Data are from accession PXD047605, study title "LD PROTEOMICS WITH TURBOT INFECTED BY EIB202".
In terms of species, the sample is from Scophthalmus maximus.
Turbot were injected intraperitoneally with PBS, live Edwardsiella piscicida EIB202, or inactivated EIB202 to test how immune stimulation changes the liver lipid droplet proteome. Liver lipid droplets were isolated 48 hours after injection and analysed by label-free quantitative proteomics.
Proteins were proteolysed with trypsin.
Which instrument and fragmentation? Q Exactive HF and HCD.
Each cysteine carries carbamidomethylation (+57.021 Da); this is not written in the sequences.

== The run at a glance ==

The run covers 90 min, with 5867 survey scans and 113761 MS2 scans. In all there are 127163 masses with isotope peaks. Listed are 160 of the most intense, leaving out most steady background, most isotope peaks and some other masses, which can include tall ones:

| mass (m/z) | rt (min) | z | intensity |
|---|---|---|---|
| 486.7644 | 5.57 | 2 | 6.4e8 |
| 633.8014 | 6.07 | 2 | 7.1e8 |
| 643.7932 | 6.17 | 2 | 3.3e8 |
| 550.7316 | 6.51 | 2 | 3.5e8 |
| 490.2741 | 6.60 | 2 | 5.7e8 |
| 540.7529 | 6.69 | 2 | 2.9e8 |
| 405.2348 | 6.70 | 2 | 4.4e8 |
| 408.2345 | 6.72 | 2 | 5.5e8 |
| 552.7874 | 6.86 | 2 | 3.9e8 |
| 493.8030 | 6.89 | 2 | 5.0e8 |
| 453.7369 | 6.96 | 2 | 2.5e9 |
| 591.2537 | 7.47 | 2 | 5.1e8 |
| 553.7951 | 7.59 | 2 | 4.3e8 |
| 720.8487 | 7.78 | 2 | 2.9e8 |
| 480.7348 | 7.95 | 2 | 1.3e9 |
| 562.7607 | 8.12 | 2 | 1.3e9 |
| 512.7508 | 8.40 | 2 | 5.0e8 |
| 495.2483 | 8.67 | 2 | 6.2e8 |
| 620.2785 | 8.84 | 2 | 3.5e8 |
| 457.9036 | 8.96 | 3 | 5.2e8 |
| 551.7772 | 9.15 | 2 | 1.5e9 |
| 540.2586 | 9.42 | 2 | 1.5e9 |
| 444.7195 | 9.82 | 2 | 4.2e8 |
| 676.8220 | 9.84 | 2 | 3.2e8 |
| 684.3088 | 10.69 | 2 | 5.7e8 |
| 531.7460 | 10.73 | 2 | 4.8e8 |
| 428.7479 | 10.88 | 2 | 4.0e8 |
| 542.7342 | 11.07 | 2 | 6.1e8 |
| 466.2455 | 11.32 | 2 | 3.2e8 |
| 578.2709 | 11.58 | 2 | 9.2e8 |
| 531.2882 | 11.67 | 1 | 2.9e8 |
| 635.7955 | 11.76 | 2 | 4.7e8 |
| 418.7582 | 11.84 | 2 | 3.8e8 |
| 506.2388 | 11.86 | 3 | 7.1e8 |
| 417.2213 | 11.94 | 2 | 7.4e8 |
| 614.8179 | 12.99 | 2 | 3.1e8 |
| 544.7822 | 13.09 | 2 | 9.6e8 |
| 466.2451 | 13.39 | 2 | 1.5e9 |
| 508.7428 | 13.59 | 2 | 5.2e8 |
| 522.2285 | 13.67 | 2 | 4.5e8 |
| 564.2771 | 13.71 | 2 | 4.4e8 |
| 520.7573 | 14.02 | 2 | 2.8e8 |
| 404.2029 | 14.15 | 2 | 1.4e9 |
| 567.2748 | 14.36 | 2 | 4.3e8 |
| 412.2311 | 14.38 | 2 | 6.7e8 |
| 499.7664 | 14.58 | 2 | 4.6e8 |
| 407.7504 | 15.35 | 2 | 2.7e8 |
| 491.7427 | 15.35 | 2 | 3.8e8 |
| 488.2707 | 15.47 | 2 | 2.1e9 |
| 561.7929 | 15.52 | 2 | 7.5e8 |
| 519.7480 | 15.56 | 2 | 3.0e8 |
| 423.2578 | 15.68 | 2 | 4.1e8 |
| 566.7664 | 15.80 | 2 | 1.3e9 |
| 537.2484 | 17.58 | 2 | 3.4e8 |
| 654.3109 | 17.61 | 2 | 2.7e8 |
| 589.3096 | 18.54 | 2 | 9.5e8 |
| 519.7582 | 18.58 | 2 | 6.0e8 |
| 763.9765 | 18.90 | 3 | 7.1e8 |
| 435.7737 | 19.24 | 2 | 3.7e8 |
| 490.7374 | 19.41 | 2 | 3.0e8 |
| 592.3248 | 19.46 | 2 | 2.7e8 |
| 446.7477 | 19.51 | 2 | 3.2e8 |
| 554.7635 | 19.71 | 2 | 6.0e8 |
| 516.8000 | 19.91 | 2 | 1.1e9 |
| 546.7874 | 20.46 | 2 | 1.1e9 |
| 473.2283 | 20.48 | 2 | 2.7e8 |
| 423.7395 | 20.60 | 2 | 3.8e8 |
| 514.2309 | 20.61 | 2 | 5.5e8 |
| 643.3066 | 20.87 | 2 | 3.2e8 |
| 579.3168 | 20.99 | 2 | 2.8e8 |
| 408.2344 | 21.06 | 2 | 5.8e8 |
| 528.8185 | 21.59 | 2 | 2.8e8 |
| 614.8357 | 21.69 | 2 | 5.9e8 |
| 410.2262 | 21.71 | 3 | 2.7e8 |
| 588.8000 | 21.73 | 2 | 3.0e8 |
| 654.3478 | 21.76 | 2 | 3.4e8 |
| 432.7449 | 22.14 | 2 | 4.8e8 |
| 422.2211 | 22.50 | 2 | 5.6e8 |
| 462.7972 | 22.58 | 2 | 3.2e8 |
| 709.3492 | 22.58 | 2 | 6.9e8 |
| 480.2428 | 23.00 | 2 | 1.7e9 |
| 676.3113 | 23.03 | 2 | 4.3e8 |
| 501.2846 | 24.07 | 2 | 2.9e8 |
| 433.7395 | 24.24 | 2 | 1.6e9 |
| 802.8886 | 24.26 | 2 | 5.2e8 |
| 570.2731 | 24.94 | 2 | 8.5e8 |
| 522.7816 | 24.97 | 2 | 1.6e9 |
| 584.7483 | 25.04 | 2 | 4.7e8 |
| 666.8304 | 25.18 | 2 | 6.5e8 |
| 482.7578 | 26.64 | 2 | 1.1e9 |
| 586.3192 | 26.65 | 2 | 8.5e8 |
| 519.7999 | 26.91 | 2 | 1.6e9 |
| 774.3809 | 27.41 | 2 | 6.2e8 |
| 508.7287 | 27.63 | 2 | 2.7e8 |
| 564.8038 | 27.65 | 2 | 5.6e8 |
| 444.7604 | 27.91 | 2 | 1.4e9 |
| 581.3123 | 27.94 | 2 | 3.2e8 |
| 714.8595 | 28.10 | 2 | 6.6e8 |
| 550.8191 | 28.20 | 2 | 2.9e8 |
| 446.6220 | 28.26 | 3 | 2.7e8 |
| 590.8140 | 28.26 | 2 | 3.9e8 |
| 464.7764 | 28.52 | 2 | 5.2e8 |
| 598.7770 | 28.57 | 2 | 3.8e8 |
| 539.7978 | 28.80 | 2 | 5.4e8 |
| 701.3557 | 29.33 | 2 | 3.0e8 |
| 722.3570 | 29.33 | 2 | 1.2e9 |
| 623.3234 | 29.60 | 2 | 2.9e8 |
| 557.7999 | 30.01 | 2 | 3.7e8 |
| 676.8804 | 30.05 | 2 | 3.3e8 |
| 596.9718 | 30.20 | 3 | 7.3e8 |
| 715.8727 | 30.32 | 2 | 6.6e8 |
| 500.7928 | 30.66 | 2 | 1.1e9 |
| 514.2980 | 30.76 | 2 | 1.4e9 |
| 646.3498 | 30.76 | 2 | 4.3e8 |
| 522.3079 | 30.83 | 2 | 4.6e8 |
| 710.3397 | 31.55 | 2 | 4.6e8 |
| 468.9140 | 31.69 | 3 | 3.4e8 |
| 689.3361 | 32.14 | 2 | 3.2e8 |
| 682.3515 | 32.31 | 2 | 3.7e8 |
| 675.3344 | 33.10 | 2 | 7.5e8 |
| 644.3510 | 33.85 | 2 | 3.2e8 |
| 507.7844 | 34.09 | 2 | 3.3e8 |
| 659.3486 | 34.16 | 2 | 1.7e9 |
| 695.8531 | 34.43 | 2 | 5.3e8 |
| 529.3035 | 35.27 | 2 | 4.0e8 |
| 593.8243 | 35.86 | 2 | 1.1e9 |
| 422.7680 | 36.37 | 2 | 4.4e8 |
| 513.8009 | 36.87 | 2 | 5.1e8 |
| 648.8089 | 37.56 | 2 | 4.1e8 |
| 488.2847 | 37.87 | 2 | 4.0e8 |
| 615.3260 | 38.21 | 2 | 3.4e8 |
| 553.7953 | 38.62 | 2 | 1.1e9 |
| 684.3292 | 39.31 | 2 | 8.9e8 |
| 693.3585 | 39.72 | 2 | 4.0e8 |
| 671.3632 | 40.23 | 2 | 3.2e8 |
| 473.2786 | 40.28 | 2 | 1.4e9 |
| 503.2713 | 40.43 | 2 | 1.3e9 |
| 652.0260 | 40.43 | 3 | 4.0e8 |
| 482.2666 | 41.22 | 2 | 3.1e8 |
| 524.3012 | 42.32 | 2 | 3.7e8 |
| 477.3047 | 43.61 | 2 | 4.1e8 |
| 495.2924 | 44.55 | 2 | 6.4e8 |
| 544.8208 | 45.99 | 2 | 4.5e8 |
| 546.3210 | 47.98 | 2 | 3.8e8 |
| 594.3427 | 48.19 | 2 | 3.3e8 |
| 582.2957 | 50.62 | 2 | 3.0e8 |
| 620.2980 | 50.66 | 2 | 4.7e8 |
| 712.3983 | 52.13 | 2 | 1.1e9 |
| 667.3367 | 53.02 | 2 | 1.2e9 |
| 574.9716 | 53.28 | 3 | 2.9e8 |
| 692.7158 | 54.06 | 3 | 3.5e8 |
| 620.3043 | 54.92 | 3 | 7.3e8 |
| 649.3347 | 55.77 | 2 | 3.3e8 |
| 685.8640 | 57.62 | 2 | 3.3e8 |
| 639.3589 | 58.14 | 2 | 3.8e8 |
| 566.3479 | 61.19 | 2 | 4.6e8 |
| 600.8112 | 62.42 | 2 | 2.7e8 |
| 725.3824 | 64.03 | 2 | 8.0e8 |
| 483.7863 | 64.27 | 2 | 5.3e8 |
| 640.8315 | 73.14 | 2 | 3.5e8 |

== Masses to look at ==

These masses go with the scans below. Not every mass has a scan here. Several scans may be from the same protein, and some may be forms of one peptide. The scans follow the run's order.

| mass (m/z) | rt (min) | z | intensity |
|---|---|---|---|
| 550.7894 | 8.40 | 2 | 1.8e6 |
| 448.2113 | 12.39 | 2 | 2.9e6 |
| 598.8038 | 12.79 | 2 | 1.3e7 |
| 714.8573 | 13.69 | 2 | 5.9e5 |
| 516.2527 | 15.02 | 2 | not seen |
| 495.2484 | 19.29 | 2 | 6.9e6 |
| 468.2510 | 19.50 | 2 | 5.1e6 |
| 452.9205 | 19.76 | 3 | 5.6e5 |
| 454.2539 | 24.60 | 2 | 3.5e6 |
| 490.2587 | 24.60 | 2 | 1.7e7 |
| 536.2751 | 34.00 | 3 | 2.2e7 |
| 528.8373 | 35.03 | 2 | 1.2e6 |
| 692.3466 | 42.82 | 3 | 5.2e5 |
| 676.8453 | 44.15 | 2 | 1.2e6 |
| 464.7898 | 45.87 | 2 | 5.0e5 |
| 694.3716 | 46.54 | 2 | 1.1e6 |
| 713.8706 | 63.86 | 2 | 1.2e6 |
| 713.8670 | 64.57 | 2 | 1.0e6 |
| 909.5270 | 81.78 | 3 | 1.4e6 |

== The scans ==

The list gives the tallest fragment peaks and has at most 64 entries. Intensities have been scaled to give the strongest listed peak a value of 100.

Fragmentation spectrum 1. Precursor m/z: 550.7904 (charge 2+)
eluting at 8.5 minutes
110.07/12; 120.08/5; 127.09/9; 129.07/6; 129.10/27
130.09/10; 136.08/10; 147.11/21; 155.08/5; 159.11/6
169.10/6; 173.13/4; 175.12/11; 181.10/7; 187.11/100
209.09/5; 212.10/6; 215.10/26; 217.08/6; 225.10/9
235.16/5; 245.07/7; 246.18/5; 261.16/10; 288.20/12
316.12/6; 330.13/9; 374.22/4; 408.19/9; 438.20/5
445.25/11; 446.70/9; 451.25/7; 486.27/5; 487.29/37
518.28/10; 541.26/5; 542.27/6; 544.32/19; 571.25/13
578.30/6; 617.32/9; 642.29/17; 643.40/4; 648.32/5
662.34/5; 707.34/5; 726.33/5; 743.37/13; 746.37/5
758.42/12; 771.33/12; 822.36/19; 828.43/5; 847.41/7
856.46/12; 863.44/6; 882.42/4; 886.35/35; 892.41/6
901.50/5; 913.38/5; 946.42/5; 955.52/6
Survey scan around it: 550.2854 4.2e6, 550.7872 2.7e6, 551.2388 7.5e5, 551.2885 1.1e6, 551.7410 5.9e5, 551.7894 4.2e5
Interpreted peaks:
* 175.12 = y(1)
* 374.22 = y(3)
* 445.25 = y(4)
* 544.32 = y(5)
* 643.40 = y(6)
* 758.42 = y(7)
* 215.10 = b(2)
* 187.11 = a(2)
Top candidate: VDQDVVAAQR [0.99]
From: DEF6 guanine nucleotide exchange factor (DEF6, A0A8D3BBN7)
Probably co-isolated: DVDEAYM[Oxidation]NK [z=2] - y(1) 147.11, y(2) 261.16, b(3) 330.13, y(3) 408.19, y(4) 571.25, y(5) 642.29, y(6) 771.33

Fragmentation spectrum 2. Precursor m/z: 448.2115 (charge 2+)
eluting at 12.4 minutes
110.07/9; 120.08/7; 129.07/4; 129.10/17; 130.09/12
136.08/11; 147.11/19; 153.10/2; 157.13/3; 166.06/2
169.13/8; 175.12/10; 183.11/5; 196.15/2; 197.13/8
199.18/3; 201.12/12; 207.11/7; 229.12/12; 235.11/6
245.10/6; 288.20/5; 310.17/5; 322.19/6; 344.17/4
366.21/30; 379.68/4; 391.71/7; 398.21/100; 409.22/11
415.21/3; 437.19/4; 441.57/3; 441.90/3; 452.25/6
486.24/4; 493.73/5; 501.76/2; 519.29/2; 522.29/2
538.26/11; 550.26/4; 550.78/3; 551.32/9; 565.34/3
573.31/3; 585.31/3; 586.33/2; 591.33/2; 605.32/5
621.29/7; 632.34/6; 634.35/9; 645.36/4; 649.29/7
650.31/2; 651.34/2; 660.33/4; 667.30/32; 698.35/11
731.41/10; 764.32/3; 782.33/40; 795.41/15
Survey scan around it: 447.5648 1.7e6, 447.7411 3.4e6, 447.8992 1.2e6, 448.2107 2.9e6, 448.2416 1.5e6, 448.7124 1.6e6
Interpreted peaks:
* 175.12 = y(1)
* 322.19 = y(2)
* 409.22 = y(3)
* 538.26 = y(4)
* 667.30 = y(5)
* 782.33 = y(6)
* 229.12 = b(2)
* 649.29 = y(5)-H2O
* 764.32 = y(6)-H2O
* 201.12 = a(2)
* 120.08 = F immonium
Top candidate: LDEESFR [0.99]
From: DEF6 guanine nucleotide exchange factor (DEF6, A0A8D3BBN7)
Probably co-isolated: VPM[Oxidation]VAAYK [z=2] - y(1) 147.11, b(2) 197.13, y(2) 310.17, b(3) 344.17, y(4) 452.25, b(6) 585.31, y(6) 698.35, y(7) 795.41

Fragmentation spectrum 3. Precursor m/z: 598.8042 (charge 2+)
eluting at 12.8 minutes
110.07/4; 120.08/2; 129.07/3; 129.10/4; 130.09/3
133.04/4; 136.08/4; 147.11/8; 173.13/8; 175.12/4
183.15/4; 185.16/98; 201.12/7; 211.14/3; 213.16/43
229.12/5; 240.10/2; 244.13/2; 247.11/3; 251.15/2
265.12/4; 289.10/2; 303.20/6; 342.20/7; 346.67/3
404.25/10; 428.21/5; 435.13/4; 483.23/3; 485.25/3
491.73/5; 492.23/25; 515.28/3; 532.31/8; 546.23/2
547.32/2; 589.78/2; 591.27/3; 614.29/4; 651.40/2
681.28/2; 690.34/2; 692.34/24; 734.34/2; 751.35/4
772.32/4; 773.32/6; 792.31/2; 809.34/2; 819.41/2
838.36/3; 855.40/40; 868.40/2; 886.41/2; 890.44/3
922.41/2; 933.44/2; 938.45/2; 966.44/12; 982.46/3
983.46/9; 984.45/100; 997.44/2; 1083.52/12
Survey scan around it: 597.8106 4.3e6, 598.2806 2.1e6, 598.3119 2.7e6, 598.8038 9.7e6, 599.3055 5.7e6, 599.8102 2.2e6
Interpreted peaks:
* 147.11 = y(1)
* 303.20 = y(3)
* 404.25 = y(4)
* 532.31 = y(5)
* 692.34 = y(6)
* 346.67 = y(6)++
* 855.40 = y(7)
* 428.21 = y(7)++
* 984.45 = y(8)
* 1083.52 = y(9)
* 213.16 = b(2)
* 342.20 = b(3)
* 129.10 = y(1)-H2O
* 130.09 = y(1)-NH3
* 515.28 = y(5)-NH3
* 966.44 = y(8)-H2O
* 185.16 = a(2)
* 201.12 = int VE-CO
* 229.12 = int VE
* 289.10 = int CQ
* 133.04 = C(cam) immonium
* 136.08 = Y immonium
Top candidate: LVEYCQTGVK [0.99]
From: 10-formyltetrahydrofolate dehydrogenase (ALDH1L1, A0A8D2ZHN6)
Probably co-isolated: HLYAEQQLQEM[Oxidation]EEK [z=3] - b(2) 251.15, b(4) 485.25, b(5) 614.29, y(5) 681.28, y(6) 809.34, y(7) 922.41

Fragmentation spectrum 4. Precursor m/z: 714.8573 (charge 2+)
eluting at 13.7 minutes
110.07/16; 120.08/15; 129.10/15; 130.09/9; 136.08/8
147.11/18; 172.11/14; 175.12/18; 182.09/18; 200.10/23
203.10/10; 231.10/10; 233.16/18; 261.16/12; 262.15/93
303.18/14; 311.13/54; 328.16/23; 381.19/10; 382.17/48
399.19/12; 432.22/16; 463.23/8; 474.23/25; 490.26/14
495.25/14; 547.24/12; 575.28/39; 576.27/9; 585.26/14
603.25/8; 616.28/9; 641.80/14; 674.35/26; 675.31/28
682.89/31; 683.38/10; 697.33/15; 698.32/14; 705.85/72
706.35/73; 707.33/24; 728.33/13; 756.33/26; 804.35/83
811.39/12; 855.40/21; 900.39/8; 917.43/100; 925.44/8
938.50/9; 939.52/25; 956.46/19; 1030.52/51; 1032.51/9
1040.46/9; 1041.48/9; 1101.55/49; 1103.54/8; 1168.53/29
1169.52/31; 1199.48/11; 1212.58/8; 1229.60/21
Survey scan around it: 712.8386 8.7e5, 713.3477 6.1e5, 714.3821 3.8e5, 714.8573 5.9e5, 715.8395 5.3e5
Interpreted peaks:
* 175.12 = y(1)
* 303.18 = y(2)
* 432.22 = y(3)
* 547.24 = y(4)
* 675.31 = y(5)
* 804.35 = y(6)
* 917.43 = y(7)
* 1030.52 = y(8)
* 1101.55 = y(9)
* 1229.60 = y(10)
* 200.10 = b(2)
* 328.16 = b(3)
* 399.19 = b(4)
* 900.39 = y(7)-NH3
* 1212.58 = y(10)-NH3
* 182.09 = b(2)-H2O
* 311.13 = b(3)-NH3
* 381.19 = b(4)-H2O
* 382.17 = b(4)-NH3
* 495.25 = b(5)-NH3
* 172.11 = a(2)
* 705.85 = precursor-H2O++
* 706.35 = precursor-NH3++
Top candidate: QAQALLEQDEQR [0.99]
From: DEF6 guanine nucleotide exchange factor (DEF6, A0A8D3BBN7)

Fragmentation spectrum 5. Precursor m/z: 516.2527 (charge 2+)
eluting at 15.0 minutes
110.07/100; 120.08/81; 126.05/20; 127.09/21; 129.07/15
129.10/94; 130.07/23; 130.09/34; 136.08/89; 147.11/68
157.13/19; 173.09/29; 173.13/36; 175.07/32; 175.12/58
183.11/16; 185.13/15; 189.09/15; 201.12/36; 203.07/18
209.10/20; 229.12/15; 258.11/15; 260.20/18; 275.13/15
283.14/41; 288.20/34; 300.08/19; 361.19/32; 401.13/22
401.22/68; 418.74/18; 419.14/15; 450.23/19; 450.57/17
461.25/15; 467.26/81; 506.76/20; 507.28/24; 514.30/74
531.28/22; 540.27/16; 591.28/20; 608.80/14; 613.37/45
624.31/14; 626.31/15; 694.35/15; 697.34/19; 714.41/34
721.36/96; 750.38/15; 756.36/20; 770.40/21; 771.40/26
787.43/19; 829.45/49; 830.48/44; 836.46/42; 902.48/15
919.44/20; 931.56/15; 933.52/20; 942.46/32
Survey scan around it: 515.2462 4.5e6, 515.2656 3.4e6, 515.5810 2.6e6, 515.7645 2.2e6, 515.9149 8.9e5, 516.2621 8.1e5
Interpreted peaks:
* 175.12 = y(1)
* 401.22 = y(3)
* 514.30 = y(4)
* 613.37 = y(5)
* 714.41 = y(6)
* 829.45 = y(7)
* 203.07 = b(2)
* 419.14 = b(4)
* 450.23 = y(8)-NH3++
* 300.08 = b(3)-H2O
* 401.13 = b(4)-H2O
* 175.07 = a(2)
Top candidate: DSDTVLPER [0.99]
From: DEF6 guanine nucleotide exchange factor (DEF6, A0A8D3BBN7)

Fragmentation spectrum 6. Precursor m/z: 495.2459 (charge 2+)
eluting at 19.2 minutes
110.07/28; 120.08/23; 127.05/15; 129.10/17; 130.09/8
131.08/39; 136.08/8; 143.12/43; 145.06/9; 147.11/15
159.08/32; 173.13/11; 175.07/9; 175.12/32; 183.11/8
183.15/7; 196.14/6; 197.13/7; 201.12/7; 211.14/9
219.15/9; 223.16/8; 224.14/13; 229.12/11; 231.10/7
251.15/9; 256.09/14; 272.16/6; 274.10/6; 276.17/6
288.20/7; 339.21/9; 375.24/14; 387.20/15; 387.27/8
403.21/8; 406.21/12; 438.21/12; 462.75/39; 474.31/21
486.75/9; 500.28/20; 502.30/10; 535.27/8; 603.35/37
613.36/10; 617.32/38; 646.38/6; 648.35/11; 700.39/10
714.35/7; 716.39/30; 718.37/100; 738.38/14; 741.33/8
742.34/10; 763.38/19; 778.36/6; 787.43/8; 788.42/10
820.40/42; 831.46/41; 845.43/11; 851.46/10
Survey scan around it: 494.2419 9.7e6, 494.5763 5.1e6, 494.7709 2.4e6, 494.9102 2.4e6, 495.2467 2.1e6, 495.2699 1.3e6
Interpreted peaks:
* 175.12 = y(1)
* 288.20 = y(2)
* 387.27 = y(3)
* 502.30 = y(4)
* 617.32 = y(5)
* 716.39 = y(6)
* 845.43 = y(7)
* 145.06 = b(2)
* 274.10 = b(3)
* 127.05 = b(2)-H2O
* 256.09 = b(3)-H2O
Top candidate: GSEVDDVLR [0.90]
From: 10-formyltetrahydrofolate dehydrogenase (ALDH1L1, A0A8D2ZHN6)

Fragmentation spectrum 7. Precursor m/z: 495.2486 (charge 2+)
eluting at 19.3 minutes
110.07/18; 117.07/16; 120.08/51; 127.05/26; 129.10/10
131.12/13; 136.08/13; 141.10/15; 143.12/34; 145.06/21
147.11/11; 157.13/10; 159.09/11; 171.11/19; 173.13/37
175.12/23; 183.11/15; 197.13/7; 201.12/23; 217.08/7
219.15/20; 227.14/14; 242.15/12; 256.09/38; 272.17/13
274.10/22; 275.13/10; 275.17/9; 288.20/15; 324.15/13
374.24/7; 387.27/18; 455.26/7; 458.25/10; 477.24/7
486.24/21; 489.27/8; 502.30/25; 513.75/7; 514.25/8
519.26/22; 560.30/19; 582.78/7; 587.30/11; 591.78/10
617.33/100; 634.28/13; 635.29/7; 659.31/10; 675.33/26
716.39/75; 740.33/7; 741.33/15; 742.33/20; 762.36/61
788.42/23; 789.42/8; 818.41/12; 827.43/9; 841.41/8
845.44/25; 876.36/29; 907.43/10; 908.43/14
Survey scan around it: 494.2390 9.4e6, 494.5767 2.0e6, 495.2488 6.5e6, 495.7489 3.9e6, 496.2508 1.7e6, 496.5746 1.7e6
Same precursor as scan 6 and at about the same time. Shared peaks include scan 6's b(3), y(1), y(2), y(3), y(4), y(5), y(6) and y(7).
Interpreted peaks:
* 175.12 = y(1)
* 288.20 = y(2)
* 387.27 = y(3)
* 502.30 = y(4)
* 617.33 = y(5)
* 716.39 = y(6)
* 845.44 = y(7)
* 145.06 = b(2)
* 274.10 = b(3)
* 827.43 = y(7)-H2O
* 127.05 = b(2)-H2O
* 256.09 = b(3)-H2O
* 117.07 = a(2)
* 486.24 = precursor-H2O++
Top candidate: GSEVDDVLR [0.99]
From: 10-formyltetrahydrofolate dehydrogenase (ALDH1L1, A0A8D2ZHN6)

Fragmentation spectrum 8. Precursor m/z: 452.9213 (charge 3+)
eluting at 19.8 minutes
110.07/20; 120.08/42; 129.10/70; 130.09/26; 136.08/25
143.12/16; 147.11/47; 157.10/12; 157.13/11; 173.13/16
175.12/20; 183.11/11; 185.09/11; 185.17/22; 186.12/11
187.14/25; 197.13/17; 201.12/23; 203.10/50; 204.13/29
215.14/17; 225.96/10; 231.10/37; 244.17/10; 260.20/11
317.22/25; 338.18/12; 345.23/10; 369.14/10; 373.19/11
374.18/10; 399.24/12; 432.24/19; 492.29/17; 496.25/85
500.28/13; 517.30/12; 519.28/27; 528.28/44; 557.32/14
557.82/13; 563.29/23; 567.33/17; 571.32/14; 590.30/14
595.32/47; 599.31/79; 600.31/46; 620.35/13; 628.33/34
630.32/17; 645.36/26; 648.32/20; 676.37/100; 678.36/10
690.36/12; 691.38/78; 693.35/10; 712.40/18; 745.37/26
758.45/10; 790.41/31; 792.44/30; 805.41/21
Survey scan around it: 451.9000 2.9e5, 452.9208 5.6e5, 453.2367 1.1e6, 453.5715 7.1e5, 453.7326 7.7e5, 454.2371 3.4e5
Interpreted peaks:
* 147.11 = y(1)
* 260.20 = y(2)
* 517.30 = y(4)
* 645.36 = y(5)
* 399.24 = b(3)
* 528.28 = b(4)
* 599.31 = b(5)
* 712.40 = b(6)
* 129.10 = y(1)-H2O
* 130.09 = y(1)-NH3
* 628.33 = y(5)-NH3
* 571.32 = a(5)
Top candidate: RLEEALQQEIK [0.99]
From: DEF6 guanine nucleotide exchange factor (DEF6, A0A8D3BBN7)
Probably co-isolated: EDLRVPESDIGK [z=3] - y(2) 204.13, y(3) 317.22, y(4) 432.24, y(5) 519.28, y(6) 648.32, y(7) 745.37

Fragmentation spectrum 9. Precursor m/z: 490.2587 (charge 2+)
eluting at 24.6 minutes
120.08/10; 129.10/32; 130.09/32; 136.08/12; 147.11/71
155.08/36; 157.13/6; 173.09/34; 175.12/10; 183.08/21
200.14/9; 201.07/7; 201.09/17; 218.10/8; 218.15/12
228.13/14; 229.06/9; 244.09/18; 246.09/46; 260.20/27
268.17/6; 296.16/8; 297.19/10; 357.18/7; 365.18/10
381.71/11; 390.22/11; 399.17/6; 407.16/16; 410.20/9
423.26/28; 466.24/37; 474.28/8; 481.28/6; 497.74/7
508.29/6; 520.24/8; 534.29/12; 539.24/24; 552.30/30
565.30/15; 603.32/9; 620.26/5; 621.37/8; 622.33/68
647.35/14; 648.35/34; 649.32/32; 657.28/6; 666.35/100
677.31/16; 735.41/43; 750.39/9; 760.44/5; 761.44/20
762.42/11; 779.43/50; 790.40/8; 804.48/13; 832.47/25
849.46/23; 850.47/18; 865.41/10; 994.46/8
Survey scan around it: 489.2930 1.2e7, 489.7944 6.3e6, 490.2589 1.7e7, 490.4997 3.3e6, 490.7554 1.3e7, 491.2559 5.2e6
Interpreted peaks:
* 147.11 = y(1)
* 260.20 = y(2)
* 423.26 = y(3)
* 552.30 = y(4)
* 666.35 = y(5)
* 779.43 = y(6)
* 390.22 = y(6)++
* 850.47 = y(7)
* 201.09 = b(2)
* 129.10 = y(1)-H2O
* 130.09 = y(1)-NH3
* 534.29 = y(4)-H2O
* 649.32 = y(5)-NH3
* 381.71 = y(6)-NH3++
* 832.47 = y(7)-H2O
* 183.08 = b(2)-H2O
* 296.16 = b(3)-H2O
* 410.20 = b(4)-H2O
* 539.24 = b(5)-H2O
* 173.09 = a(2)
* 200.14 = int LN-CO
* 228.13 = int LN
* 244.09 = int NE
* 357.18 = int LNE
* 407.16 = int NEY
* 520.24 = int LNEY
* 136.08 = Y immonium
Top candidate: EALNEYLK [0.99]
From: 10-formyltetrahydrofolate dehydrogenase (ALDH1L1, A0A8D2ZHN6)
Probably co-isolated: KHELLVNMEDFEGNKR [z=4] - y(1) 175.12, y(4) 474.28, b(4) 508.29, y(5) 603.32, b(5) 621.37, y(6) 750.39, y(7) 865.41, y(8) 994.46

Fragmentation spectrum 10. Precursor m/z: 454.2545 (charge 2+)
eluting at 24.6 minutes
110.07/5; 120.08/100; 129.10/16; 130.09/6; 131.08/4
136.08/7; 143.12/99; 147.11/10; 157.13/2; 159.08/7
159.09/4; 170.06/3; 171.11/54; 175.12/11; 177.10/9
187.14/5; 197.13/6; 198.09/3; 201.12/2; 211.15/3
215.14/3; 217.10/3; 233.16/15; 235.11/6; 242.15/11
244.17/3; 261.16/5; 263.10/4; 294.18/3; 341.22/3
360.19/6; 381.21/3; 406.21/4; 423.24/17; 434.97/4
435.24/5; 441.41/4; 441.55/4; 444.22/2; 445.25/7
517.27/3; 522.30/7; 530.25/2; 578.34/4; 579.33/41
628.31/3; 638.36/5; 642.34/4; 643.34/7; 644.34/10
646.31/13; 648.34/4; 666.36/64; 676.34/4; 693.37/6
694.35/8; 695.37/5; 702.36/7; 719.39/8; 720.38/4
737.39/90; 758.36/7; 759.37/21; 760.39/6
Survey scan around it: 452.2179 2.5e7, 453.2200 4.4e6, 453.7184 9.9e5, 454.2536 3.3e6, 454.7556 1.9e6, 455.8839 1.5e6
Interpreted peaks:
* 175.12 = y(1)
* 423.24 = y(3)
* 522.30 = y(4)
* 579.33 = y(5)
* 666.36 = y(6)
* 737.39 = y(7)
* 171.11 = b(2)
* 242.15 = b(3)
* 406.21 = y(3)-NH3
* 719.39 = y(7)-H2O
* 360.19 = y(7)-H2O++
* 143.12 = a(2)
* 445.25 = precursor-H2O++
* 131.08 = int AS-CO
* 159.08 = int AS
* 120.08 = F immonium
Top candidate: GLASGVFTR [0.99]
From: 10-formyltetrahydrofolate dehydrogenase (ALDH1L1, A0A8D2ZHN6)

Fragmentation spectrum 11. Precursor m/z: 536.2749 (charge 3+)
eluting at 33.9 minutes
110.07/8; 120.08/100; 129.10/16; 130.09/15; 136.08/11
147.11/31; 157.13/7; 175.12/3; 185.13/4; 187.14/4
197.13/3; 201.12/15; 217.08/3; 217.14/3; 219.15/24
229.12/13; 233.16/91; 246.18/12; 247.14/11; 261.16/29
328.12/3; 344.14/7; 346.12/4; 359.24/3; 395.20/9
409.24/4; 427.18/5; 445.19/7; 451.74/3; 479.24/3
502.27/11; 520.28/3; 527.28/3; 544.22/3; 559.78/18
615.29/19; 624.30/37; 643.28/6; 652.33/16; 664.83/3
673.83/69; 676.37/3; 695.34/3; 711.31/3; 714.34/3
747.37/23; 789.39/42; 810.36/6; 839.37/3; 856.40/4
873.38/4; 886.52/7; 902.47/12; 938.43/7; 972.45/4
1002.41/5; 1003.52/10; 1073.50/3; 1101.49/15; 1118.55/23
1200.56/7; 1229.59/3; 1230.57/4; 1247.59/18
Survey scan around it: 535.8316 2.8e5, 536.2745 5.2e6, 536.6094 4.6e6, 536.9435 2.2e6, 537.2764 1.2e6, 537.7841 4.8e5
Interpreted peaks:
* 147.11 = y(1)
* 246.18 = y(2)
* 409.24 = y(3)
* 652.33 = y(5)
* 789.39 = y(6)
* 395.20 = y(6)++
* 902.47 = y(7)
* 451.74 = y(7)++
* 1003.52 = y(8)
* 502.27 = y(8)++
* 1118.55 = y(9)
* 559.78 = y(9)++
* 1247.59 = y(10)
* 624.30 = y(10)++
* 673.83 = y(11)++
* 747.37 = y(12)++
* 261.16 = b(2)
* 129.10 = y(1)-H2O
* 130.09 = y(1)-NH3
* 520.28 = y(4)-NH3
* 1230.57 = y(10)-NH3
* 615.29 = y(10)-H2O++
* 664.83 = y(11)-H2O++
* 233.16 = a(2)
* 201.12 = int VE-CO
* 217.08 = int DT
* 219.15 = int FV-CO
* 229.12 = int VE
* 247.14 = int FV
* 328.12 = int EDT-H2O
* 344.14 = int VED
* 346.12 = int EDT
* 445.19 = int VEDT
* 544.22 = int HDQY
* 110.07 = H immonium
* 120.08 = F immonium
* 136.08 = Y immonium
Top candidate: LFVEDTIHDQYVK [0.99]
From: 10-formyltetrahydrofolate dehydrogenase (ALDH1L1, A0A8D2ZHN6)

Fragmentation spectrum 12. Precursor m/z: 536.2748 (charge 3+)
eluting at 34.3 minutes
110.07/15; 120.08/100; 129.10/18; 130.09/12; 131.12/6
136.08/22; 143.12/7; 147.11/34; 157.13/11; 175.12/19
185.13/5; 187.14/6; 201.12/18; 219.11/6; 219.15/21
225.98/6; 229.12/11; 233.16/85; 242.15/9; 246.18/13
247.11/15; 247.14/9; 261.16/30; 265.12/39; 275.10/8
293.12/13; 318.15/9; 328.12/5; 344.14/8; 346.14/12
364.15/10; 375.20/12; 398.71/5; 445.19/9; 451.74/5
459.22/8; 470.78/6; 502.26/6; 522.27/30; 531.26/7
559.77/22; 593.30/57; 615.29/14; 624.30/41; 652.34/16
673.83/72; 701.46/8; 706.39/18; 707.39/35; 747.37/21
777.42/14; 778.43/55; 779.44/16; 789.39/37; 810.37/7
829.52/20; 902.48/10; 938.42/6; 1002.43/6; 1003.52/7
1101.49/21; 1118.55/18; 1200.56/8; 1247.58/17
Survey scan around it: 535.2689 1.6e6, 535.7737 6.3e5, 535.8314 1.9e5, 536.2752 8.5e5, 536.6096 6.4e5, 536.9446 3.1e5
Same precursor as scan 11 and at about the same time. Shared peaks include that scan's y(8), y(8)++, y(9), y(9)++, y(10), y(10)++, y(11)++ and y(12)++.
Interpreted peaks:
* 147.11 = y(1)
* 246.18 = y(2)
* 652.34 = y(5)
* 789.39 = y(6)
* 902.48 = y(7)
* 451.74 = y(7)++
* 1003.52 = y(8)
* 502.26 = y(8)++
* 1118.55 = y(9)
* 559.77 = y(9)++
* 1247.58 = y(10)
* 624.30 = y(10)++
* 673.83 = y(11)++
* 747.37 = y(12)++
* 261.16 = b(2)
* 129.10 = y(1)-H2O
* 130.09 = y(1)-NH3
* 615.29 = y(10)-H2O++
* 233.16 = a(2)
* 201.12 = int VE-CO
* 219.15 = int FV-CO
* 229.12 = int VE
* 247.14 = int FV
* 344.14 = int VED
* 445.19 = int VEDT
* 110.07 = H immonium
* 120.08 = F immonium
* 136.08 = Y immonium
Top candidate: LFVEDTIHDQYVK [0.99]
From: 10-formyltetrahydrofolate dehydrogenase (ALDH1L1, A0A8D2ZHN6)
Probably co-isolated: EYALAFAER [z=2] - y(1) 175.12, b(2) 293.12, b(3) 364.15, y(3) 375.20, y(4) 522.27, y(5) 593.30, y(6) 706.39, y(7) 777.42

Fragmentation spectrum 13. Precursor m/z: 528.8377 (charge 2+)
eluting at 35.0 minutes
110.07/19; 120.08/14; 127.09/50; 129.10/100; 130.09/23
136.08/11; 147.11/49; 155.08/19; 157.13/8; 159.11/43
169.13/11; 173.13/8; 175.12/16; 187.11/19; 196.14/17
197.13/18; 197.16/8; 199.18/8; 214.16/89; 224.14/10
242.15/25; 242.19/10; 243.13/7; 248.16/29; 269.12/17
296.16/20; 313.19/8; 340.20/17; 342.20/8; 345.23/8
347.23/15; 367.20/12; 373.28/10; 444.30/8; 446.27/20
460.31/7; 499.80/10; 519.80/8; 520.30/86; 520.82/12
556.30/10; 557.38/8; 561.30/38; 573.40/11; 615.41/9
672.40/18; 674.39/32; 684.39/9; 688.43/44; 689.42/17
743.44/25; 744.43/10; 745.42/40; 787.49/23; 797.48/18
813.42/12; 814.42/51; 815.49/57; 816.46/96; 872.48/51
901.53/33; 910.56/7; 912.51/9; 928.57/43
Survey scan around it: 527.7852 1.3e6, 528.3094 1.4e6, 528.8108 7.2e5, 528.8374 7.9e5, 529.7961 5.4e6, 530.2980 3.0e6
Interpreted peaks:
* 147.11 = y(1)
* 373.28 = y(3)
* 615.41 = y(5)
* 815.49 = y(7)
* 928.57 = y(8)
* 242.19 = b(2)
* 684.39 = b(6)
* 797.48 = b(7)
* 910.56 = b(8)
* 129.10 = y(1)-H2O
* 130.09 = y(1)-NH3
Top candidate: KLAELELLK [0.99]
From: DEF6 guanine nucleotide exchange factor (DEF6, A0A8D3BBN7)
Probably co-isolated: GPNVDLLVTK [z=2] - b(2) 155.08, y(2) 248.16, b(3) 269.12, y(3) 347.23, y(4) 460.31, y(5) 573.40, y(6) 688.43, y(7) 787.49, y(8) 901.53

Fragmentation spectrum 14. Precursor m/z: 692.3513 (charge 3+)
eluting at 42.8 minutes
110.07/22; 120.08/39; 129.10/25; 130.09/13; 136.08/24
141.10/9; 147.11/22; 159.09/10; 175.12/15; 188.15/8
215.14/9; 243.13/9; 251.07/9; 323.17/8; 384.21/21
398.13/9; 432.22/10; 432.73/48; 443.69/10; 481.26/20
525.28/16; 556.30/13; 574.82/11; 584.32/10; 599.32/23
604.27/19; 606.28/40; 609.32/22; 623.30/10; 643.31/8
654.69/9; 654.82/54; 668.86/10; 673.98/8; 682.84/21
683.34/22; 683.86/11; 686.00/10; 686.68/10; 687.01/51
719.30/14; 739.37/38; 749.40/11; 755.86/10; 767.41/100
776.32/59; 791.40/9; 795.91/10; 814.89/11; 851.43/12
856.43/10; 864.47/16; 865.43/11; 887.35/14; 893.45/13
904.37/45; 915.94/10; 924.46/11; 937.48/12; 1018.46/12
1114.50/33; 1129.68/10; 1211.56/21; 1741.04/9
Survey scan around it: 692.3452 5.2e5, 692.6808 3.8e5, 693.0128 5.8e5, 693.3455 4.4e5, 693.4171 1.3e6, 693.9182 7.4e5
Interpreted peaks:
* 175.12 = y(1)
* 432.22 = y(3)
* 604.27 = y(5)
* 719.30 = y(6)
* 776.32 = y(7)
* 904.37 = y(8)
* 1114.50 = y(10)
* 1211.56 = y(11)
* 606.28 = y(11)++
* 654.82 = y(12)++
* 599.32 = b(6)
* 767.41 = b(8)
* 864.47 = b(9)
* 887.35 = y(8)-NH3
* 443.69 = y(8)-H2O++
* 749.40 = b(8)-H2O
* 323.17 = int PGPA
* 120.08 = F immonium
Top candidate: VPFTPGPAPPPLQGDGDQER [0.90]
From: Putative PERQ amino acid-rich with GYF domain-containing protein 2-like (SMAX5B_005740, A0A2U9BJ80)

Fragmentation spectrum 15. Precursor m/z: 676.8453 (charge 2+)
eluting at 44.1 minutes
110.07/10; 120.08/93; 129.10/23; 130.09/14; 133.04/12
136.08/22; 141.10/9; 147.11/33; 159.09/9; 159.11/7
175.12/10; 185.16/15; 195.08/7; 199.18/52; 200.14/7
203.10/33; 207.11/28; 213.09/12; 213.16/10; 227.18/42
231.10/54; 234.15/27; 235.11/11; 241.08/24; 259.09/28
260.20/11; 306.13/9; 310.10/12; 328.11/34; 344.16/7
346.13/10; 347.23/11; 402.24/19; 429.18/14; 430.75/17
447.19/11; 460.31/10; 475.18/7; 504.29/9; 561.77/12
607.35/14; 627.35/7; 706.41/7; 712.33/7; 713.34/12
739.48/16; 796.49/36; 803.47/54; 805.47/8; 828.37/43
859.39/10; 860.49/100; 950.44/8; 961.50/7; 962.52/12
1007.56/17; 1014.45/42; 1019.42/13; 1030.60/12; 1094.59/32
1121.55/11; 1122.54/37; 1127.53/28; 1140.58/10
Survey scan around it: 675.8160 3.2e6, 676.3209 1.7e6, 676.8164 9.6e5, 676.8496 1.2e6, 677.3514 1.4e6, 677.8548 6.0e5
Interpreted peaks:
* 147.11 = y(1)
* 234.15 = y(2)
* 347.23 = y(3)
* 460.31 = y(4)
* 607.35 = y(5)
* 706.41 = y(6)
* 803.47 = y(7)
* 402.24 = y(7)++
* 860.49 = y(8)
* 430.75 = y(8)++
* 1007.56 = y(9)
* 504.29 = y(9)++
* 1094.59 = y(10)
* 259.09 = b(2)
* 346.13 = b(3)
* 129.10 = y(1)-H2O
* 130.09 = y(1)-NH3
* 739.48 = y(7)-CH4SO
* 796.49 = y(8)-CH4SO
* 1030.60 = y(10)-CH4SO
* 241.08 = b(2)-H2O
* 328.11 = b(3)-H2O
* 475.18 = b(4)-H2O
* 231.10 = a(2)
* 199.18 = int II-CO
* 207.11 = int SF-CO
* 227.18 = int II
* 235.11 = int SF
* 344.16 = int PVM[Oxidation]
* 120.08 = F immonium
Top candidate: EESFGPVM[Oxidation]IISK [0.99]
From: 10-formyltetrahydrofolate dehydrogenase (ALDH1L1, A0A8D2ZHN6)

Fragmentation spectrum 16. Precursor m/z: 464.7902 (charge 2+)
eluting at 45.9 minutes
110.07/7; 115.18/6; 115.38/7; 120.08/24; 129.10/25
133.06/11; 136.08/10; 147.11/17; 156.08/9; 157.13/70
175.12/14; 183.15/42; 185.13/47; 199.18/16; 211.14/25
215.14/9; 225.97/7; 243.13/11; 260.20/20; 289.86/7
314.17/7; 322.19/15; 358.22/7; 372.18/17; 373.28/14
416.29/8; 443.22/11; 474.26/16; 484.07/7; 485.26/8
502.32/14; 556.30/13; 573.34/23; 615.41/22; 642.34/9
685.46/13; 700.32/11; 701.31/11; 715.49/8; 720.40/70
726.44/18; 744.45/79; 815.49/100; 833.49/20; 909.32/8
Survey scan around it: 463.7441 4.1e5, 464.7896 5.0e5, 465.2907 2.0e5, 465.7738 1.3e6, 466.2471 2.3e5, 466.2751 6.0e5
Compared with scan 13, this peptide measures about 128.10 Da lighter. Recurring here: that scan's y(1), y(3), y(5) and y(7).
Interpreted peaks:
* 147.11 = y(1)
* 260.20 = y(2)
* 373.28 = y(3)
* 502.32 = y(4)
* 615.41 = y(5)
* 744.45 = y(6)
* 815.49 = y(7)
* 185.13 = b(2)
* 314.17 = b(3)
* 556.30 = b(5)
* 129.10 = y(1)-H2O
* 726.44 = y(6)-H2O
* 157.13 = a(2)
* 215.14 = int EL-CO
* 243.13 = int EL
* 372.18 = int ELE
* 443.22 = int AELE
* 485.26 = int ELEL
Top candidate: LAELELLK [0.99]
From: DEF6 guanine nucleotide exchange factor (DEF6, A0A8D3BBN7)

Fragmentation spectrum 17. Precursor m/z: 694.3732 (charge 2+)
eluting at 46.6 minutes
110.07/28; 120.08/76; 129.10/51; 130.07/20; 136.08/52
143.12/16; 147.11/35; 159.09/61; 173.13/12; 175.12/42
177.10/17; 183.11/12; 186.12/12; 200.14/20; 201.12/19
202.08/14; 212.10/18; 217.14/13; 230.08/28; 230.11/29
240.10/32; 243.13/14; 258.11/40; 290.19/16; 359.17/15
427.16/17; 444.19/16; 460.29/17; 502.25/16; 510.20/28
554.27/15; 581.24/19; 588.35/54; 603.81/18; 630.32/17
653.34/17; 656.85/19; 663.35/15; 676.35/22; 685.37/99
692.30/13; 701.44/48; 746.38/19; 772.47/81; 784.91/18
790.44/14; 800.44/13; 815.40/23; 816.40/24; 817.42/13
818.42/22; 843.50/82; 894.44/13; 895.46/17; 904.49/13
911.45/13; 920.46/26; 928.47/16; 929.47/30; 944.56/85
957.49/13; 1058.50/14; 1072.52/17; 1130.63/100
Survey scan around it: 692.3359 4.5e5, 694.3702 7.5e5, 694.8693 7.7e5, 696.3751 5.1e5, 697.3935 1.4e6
Interpreted peaks:
* 175.12 = y(1)
* 460.29 = y(4)
* 588.35 = y(5)
* 701.44 = y(6)
* 772.47 = y(7)
* 843.50 = y(8)
* 944.56 = y(9)
* 1130.63 = y(10)
* 258.11 = b(2)
* 444.19 = b(3)
* 240.10 = b(2)-H2O
* 427.16 = b(3)-NH3
* 230.11 = a(2)
* 685.37 = precursor-H2O++
* 359.17 = int WTA
* 159.09 = W immonium
Top candidate: QEWTAAIQTAIR [0.99]
From: DEF6 guanine nucleotide exchange factor (DEF6, A0A8D3BBN7)

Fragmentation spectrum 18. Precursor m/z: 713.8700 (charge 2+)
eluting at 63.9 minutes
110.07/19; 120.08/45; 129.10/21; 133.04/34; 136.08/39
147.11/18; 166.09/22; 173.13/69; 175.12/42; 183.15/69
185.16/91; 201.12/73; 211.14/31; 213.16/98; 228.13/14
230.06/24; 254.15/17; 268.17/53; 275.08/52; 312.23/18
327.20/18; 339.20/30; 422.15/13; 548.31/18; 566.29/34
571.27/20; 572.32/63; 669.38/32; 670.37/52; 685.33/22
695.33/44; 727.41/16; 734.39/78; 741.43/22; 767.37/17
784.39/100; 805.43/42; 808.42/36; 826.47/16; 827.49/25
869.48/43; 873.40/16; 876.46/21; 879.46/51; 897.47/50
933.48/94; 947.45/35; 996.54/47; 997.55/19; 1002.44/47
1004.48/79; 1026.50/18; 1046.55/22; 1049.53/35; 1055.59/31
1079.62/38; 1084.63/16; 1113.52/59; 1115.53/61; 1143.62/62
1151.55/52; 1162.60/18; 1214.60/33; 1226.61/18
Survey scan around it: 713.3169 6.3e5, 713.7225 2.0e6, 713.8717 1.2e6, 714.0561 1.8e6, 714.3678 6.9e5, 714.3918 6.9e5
Interpreted peaks:
* 175.12 = y(1)
* 566.29 = y(4)
* 695.33 = y(5)
* 808.42 = y(6)
* 879.46 = y(7)
* 1026.50 = y(8)
* 1113.52 = y(9)
* 1226.61 = y(10)
* 201.12 = b(2)
* 1049.53 = y(9)-CH4SO
* 173.13 = a(2)
* 136.08 = Y immonium
Top candidate: SIISM[Oxidation]AIEEVYR [0.99]
From: DEF6 guanine nucleotide exchange factor (DEF6, A0A8D3BBN7)
Probably co-isolated: IVNPSSGELVPLGAAGEIM[Oxidation]IR [z=3] - b(2) 213.16, b(3) 327.20, y(6) 734.39, b(8) 784.39, y(7) 805.43, y(8) 876.46, b(9) 897.47, y(9) 933.48, b(10) 996.54, y(11) 1143.62

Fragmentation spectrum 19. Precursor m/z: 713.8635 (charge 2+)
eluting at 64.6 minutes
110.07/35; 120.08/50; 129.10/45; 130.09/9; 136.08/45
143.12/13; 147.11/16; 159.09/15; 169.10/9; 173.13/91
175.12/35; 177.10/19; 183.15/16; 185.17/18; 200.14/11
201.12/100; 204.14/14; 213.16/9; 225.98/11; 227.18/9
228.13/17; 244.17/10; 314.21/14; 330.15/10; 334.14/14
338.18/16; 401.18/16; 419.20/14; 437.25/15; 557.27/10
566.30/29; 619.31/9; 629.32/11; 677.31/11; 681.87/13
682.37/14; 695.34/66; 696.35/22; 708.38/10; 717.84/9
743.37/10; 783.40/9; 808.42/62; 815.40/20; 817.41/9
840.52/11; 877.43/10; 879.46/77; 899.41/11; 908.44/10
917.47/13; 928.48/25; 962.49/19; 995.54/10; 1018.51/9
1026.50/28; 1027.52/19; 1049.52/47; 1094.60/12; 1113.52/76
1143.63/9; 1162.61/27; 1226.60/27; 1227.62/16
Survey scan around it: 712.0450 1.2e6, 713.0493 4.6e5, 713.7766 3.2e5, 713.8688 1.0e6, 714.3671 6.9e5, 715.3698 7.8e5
The same precursor as scan 18. Recurring here: scan 18's y(1), y(4), y(5), y(6), y(7), y(8), y(9) and y(10).
Interpreted peaks:
* 175.12 = y(1)
* 338.18 = y(2)
* 437.25 = y(3)
* 566.30 = y(4)
* 695.34 = y(5)
* 808.42 = y(6)
* 879.46 = y(7)
* 1026.50 = y(8)
* 1113.52 = y(9)
* 557.27 = y(9)++
* 1226.60 = y(10)
* 201.12 = b(2)
* 314.21 = b(3)
* 619.31 = b(6)
* 962.49 = y(8)-CH4SO
* 1049.52 = y(9)-CH4SO
* 1162.61 = y(10)-CH4SO
* 173.13 = a(2)
* 681.87 = precursor-CH4SO++
* 227.18 = int II
* 419.20 = int ISM[Oxidation]A
* 136.08 = Y immonium
* 682.37 = precursor-CH4SO++ isotope
Top candidate: SIISM[Oxidation]AIEEVYR [0.99]
From: DEF6 guanine nucleotide exchange factor (DEF6, A0A8D3BBN7)

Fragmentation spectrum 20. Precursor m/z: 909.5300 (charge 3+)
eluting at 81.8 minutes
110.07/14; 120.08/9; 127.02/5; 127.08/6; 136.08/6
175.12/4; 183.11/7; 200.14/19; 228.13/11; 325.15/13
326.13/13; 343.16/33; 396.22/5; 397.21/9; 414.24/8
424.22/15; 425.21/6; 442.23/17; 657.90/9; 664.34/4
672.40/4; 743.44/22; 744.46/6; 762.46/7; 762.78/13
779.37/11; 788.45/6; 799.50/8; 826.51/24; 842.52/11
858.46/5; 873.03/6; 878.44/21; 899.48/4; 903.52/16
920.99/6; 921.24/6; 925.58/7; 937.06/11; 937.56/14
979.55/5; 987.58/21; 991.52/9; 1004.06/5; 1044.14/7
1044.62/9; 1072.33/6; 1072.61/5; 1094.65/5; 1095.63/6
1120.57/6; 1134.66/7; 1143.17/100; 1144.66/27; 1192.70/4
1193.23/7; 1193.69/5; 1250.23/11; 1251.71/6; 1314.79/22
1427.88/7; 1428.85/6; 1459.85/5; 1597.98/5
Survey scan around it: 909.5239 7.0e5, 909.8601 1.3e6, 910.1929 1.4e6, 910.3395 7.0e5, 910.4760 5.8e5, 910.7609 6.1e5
Interpreted peaks: no assignments
Top candidate: no confident match

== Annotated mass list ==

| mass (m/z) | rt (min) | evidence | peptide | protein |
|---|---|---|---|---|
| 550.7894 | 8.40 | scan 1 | VDQDVVAAQR | DEF6 |
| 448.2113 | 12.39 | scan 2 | LDEESFR | DEF6 |
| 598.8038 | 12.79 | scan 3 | LVEYCQTGVK | ALDH1L1 |
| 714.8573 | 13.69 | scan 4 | QAQALLEQDEQR | DEF6 |
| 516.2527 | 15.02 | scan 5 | DSDTVLPER | DEF6 |
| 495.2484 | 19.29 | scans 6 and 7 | GSEVDDVLR | ALDH1L1 |
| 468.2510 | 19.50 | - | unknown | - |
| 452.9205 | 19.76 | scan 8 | RLEEALQQEIK | DEF6 |
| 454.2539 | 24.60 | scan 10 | GLASGVFTR | ALDH1L1 |
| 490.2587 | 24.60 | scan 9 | EALNEYLK | ALDH1L1 |
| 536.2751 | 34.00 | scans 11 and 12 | LFVEDTIHDQYVK | ALDH1L1 |
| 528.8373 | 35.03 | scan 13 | KLAELELLK | DEF6 |
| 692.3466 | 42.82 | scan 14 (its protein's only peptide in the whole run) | VPFTPGPAPPPLQGDGDQER | Putative PERQ amino acid-rich with GYF domain-containing protein 2-like (A0A2U9BJ80) (rests on one peptide) |
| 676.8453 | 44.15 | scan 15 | EESFGPVM[Oxidation]IISK | ALDH1L1 |
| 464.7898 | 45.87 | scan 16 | LAELELLK | DEF6 |
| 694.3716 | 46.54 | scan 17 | QEWTAAIQTAIR | DEF6 |
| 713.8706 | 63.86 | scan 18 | SIISM[Oxidation]AIEEVYR | DEF6 |
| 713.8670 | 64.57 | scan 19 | SIISM[Oxidation]AIEEVYR | DEF6 |
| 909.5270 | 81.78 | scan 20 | unknown | - |

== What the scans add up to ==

- Scans 1, 2, 4, 5, 8, 13, 16, 17, 18 and 19: 9 peptides of DEF6 guanine nucleotide exchange factor (DEF6, A0A8D3BBN7). These scans cover residues 108-116, 197-208, 319-330, 378-386, 391-402, 455-465, 468-474 and 540-549 of its 640 residues.
- Scans 3, 6, 7, 9, 10, 11, 12 and 15: 6 peptides of 10-formyltetrahydrofolate dehydrogenase (ALDH1L1, A0A8D2ZHN6). These scans cover residues 728-740, 773-782, 818-829, 832-840, 848-856 and 902-909 of its 917 residues.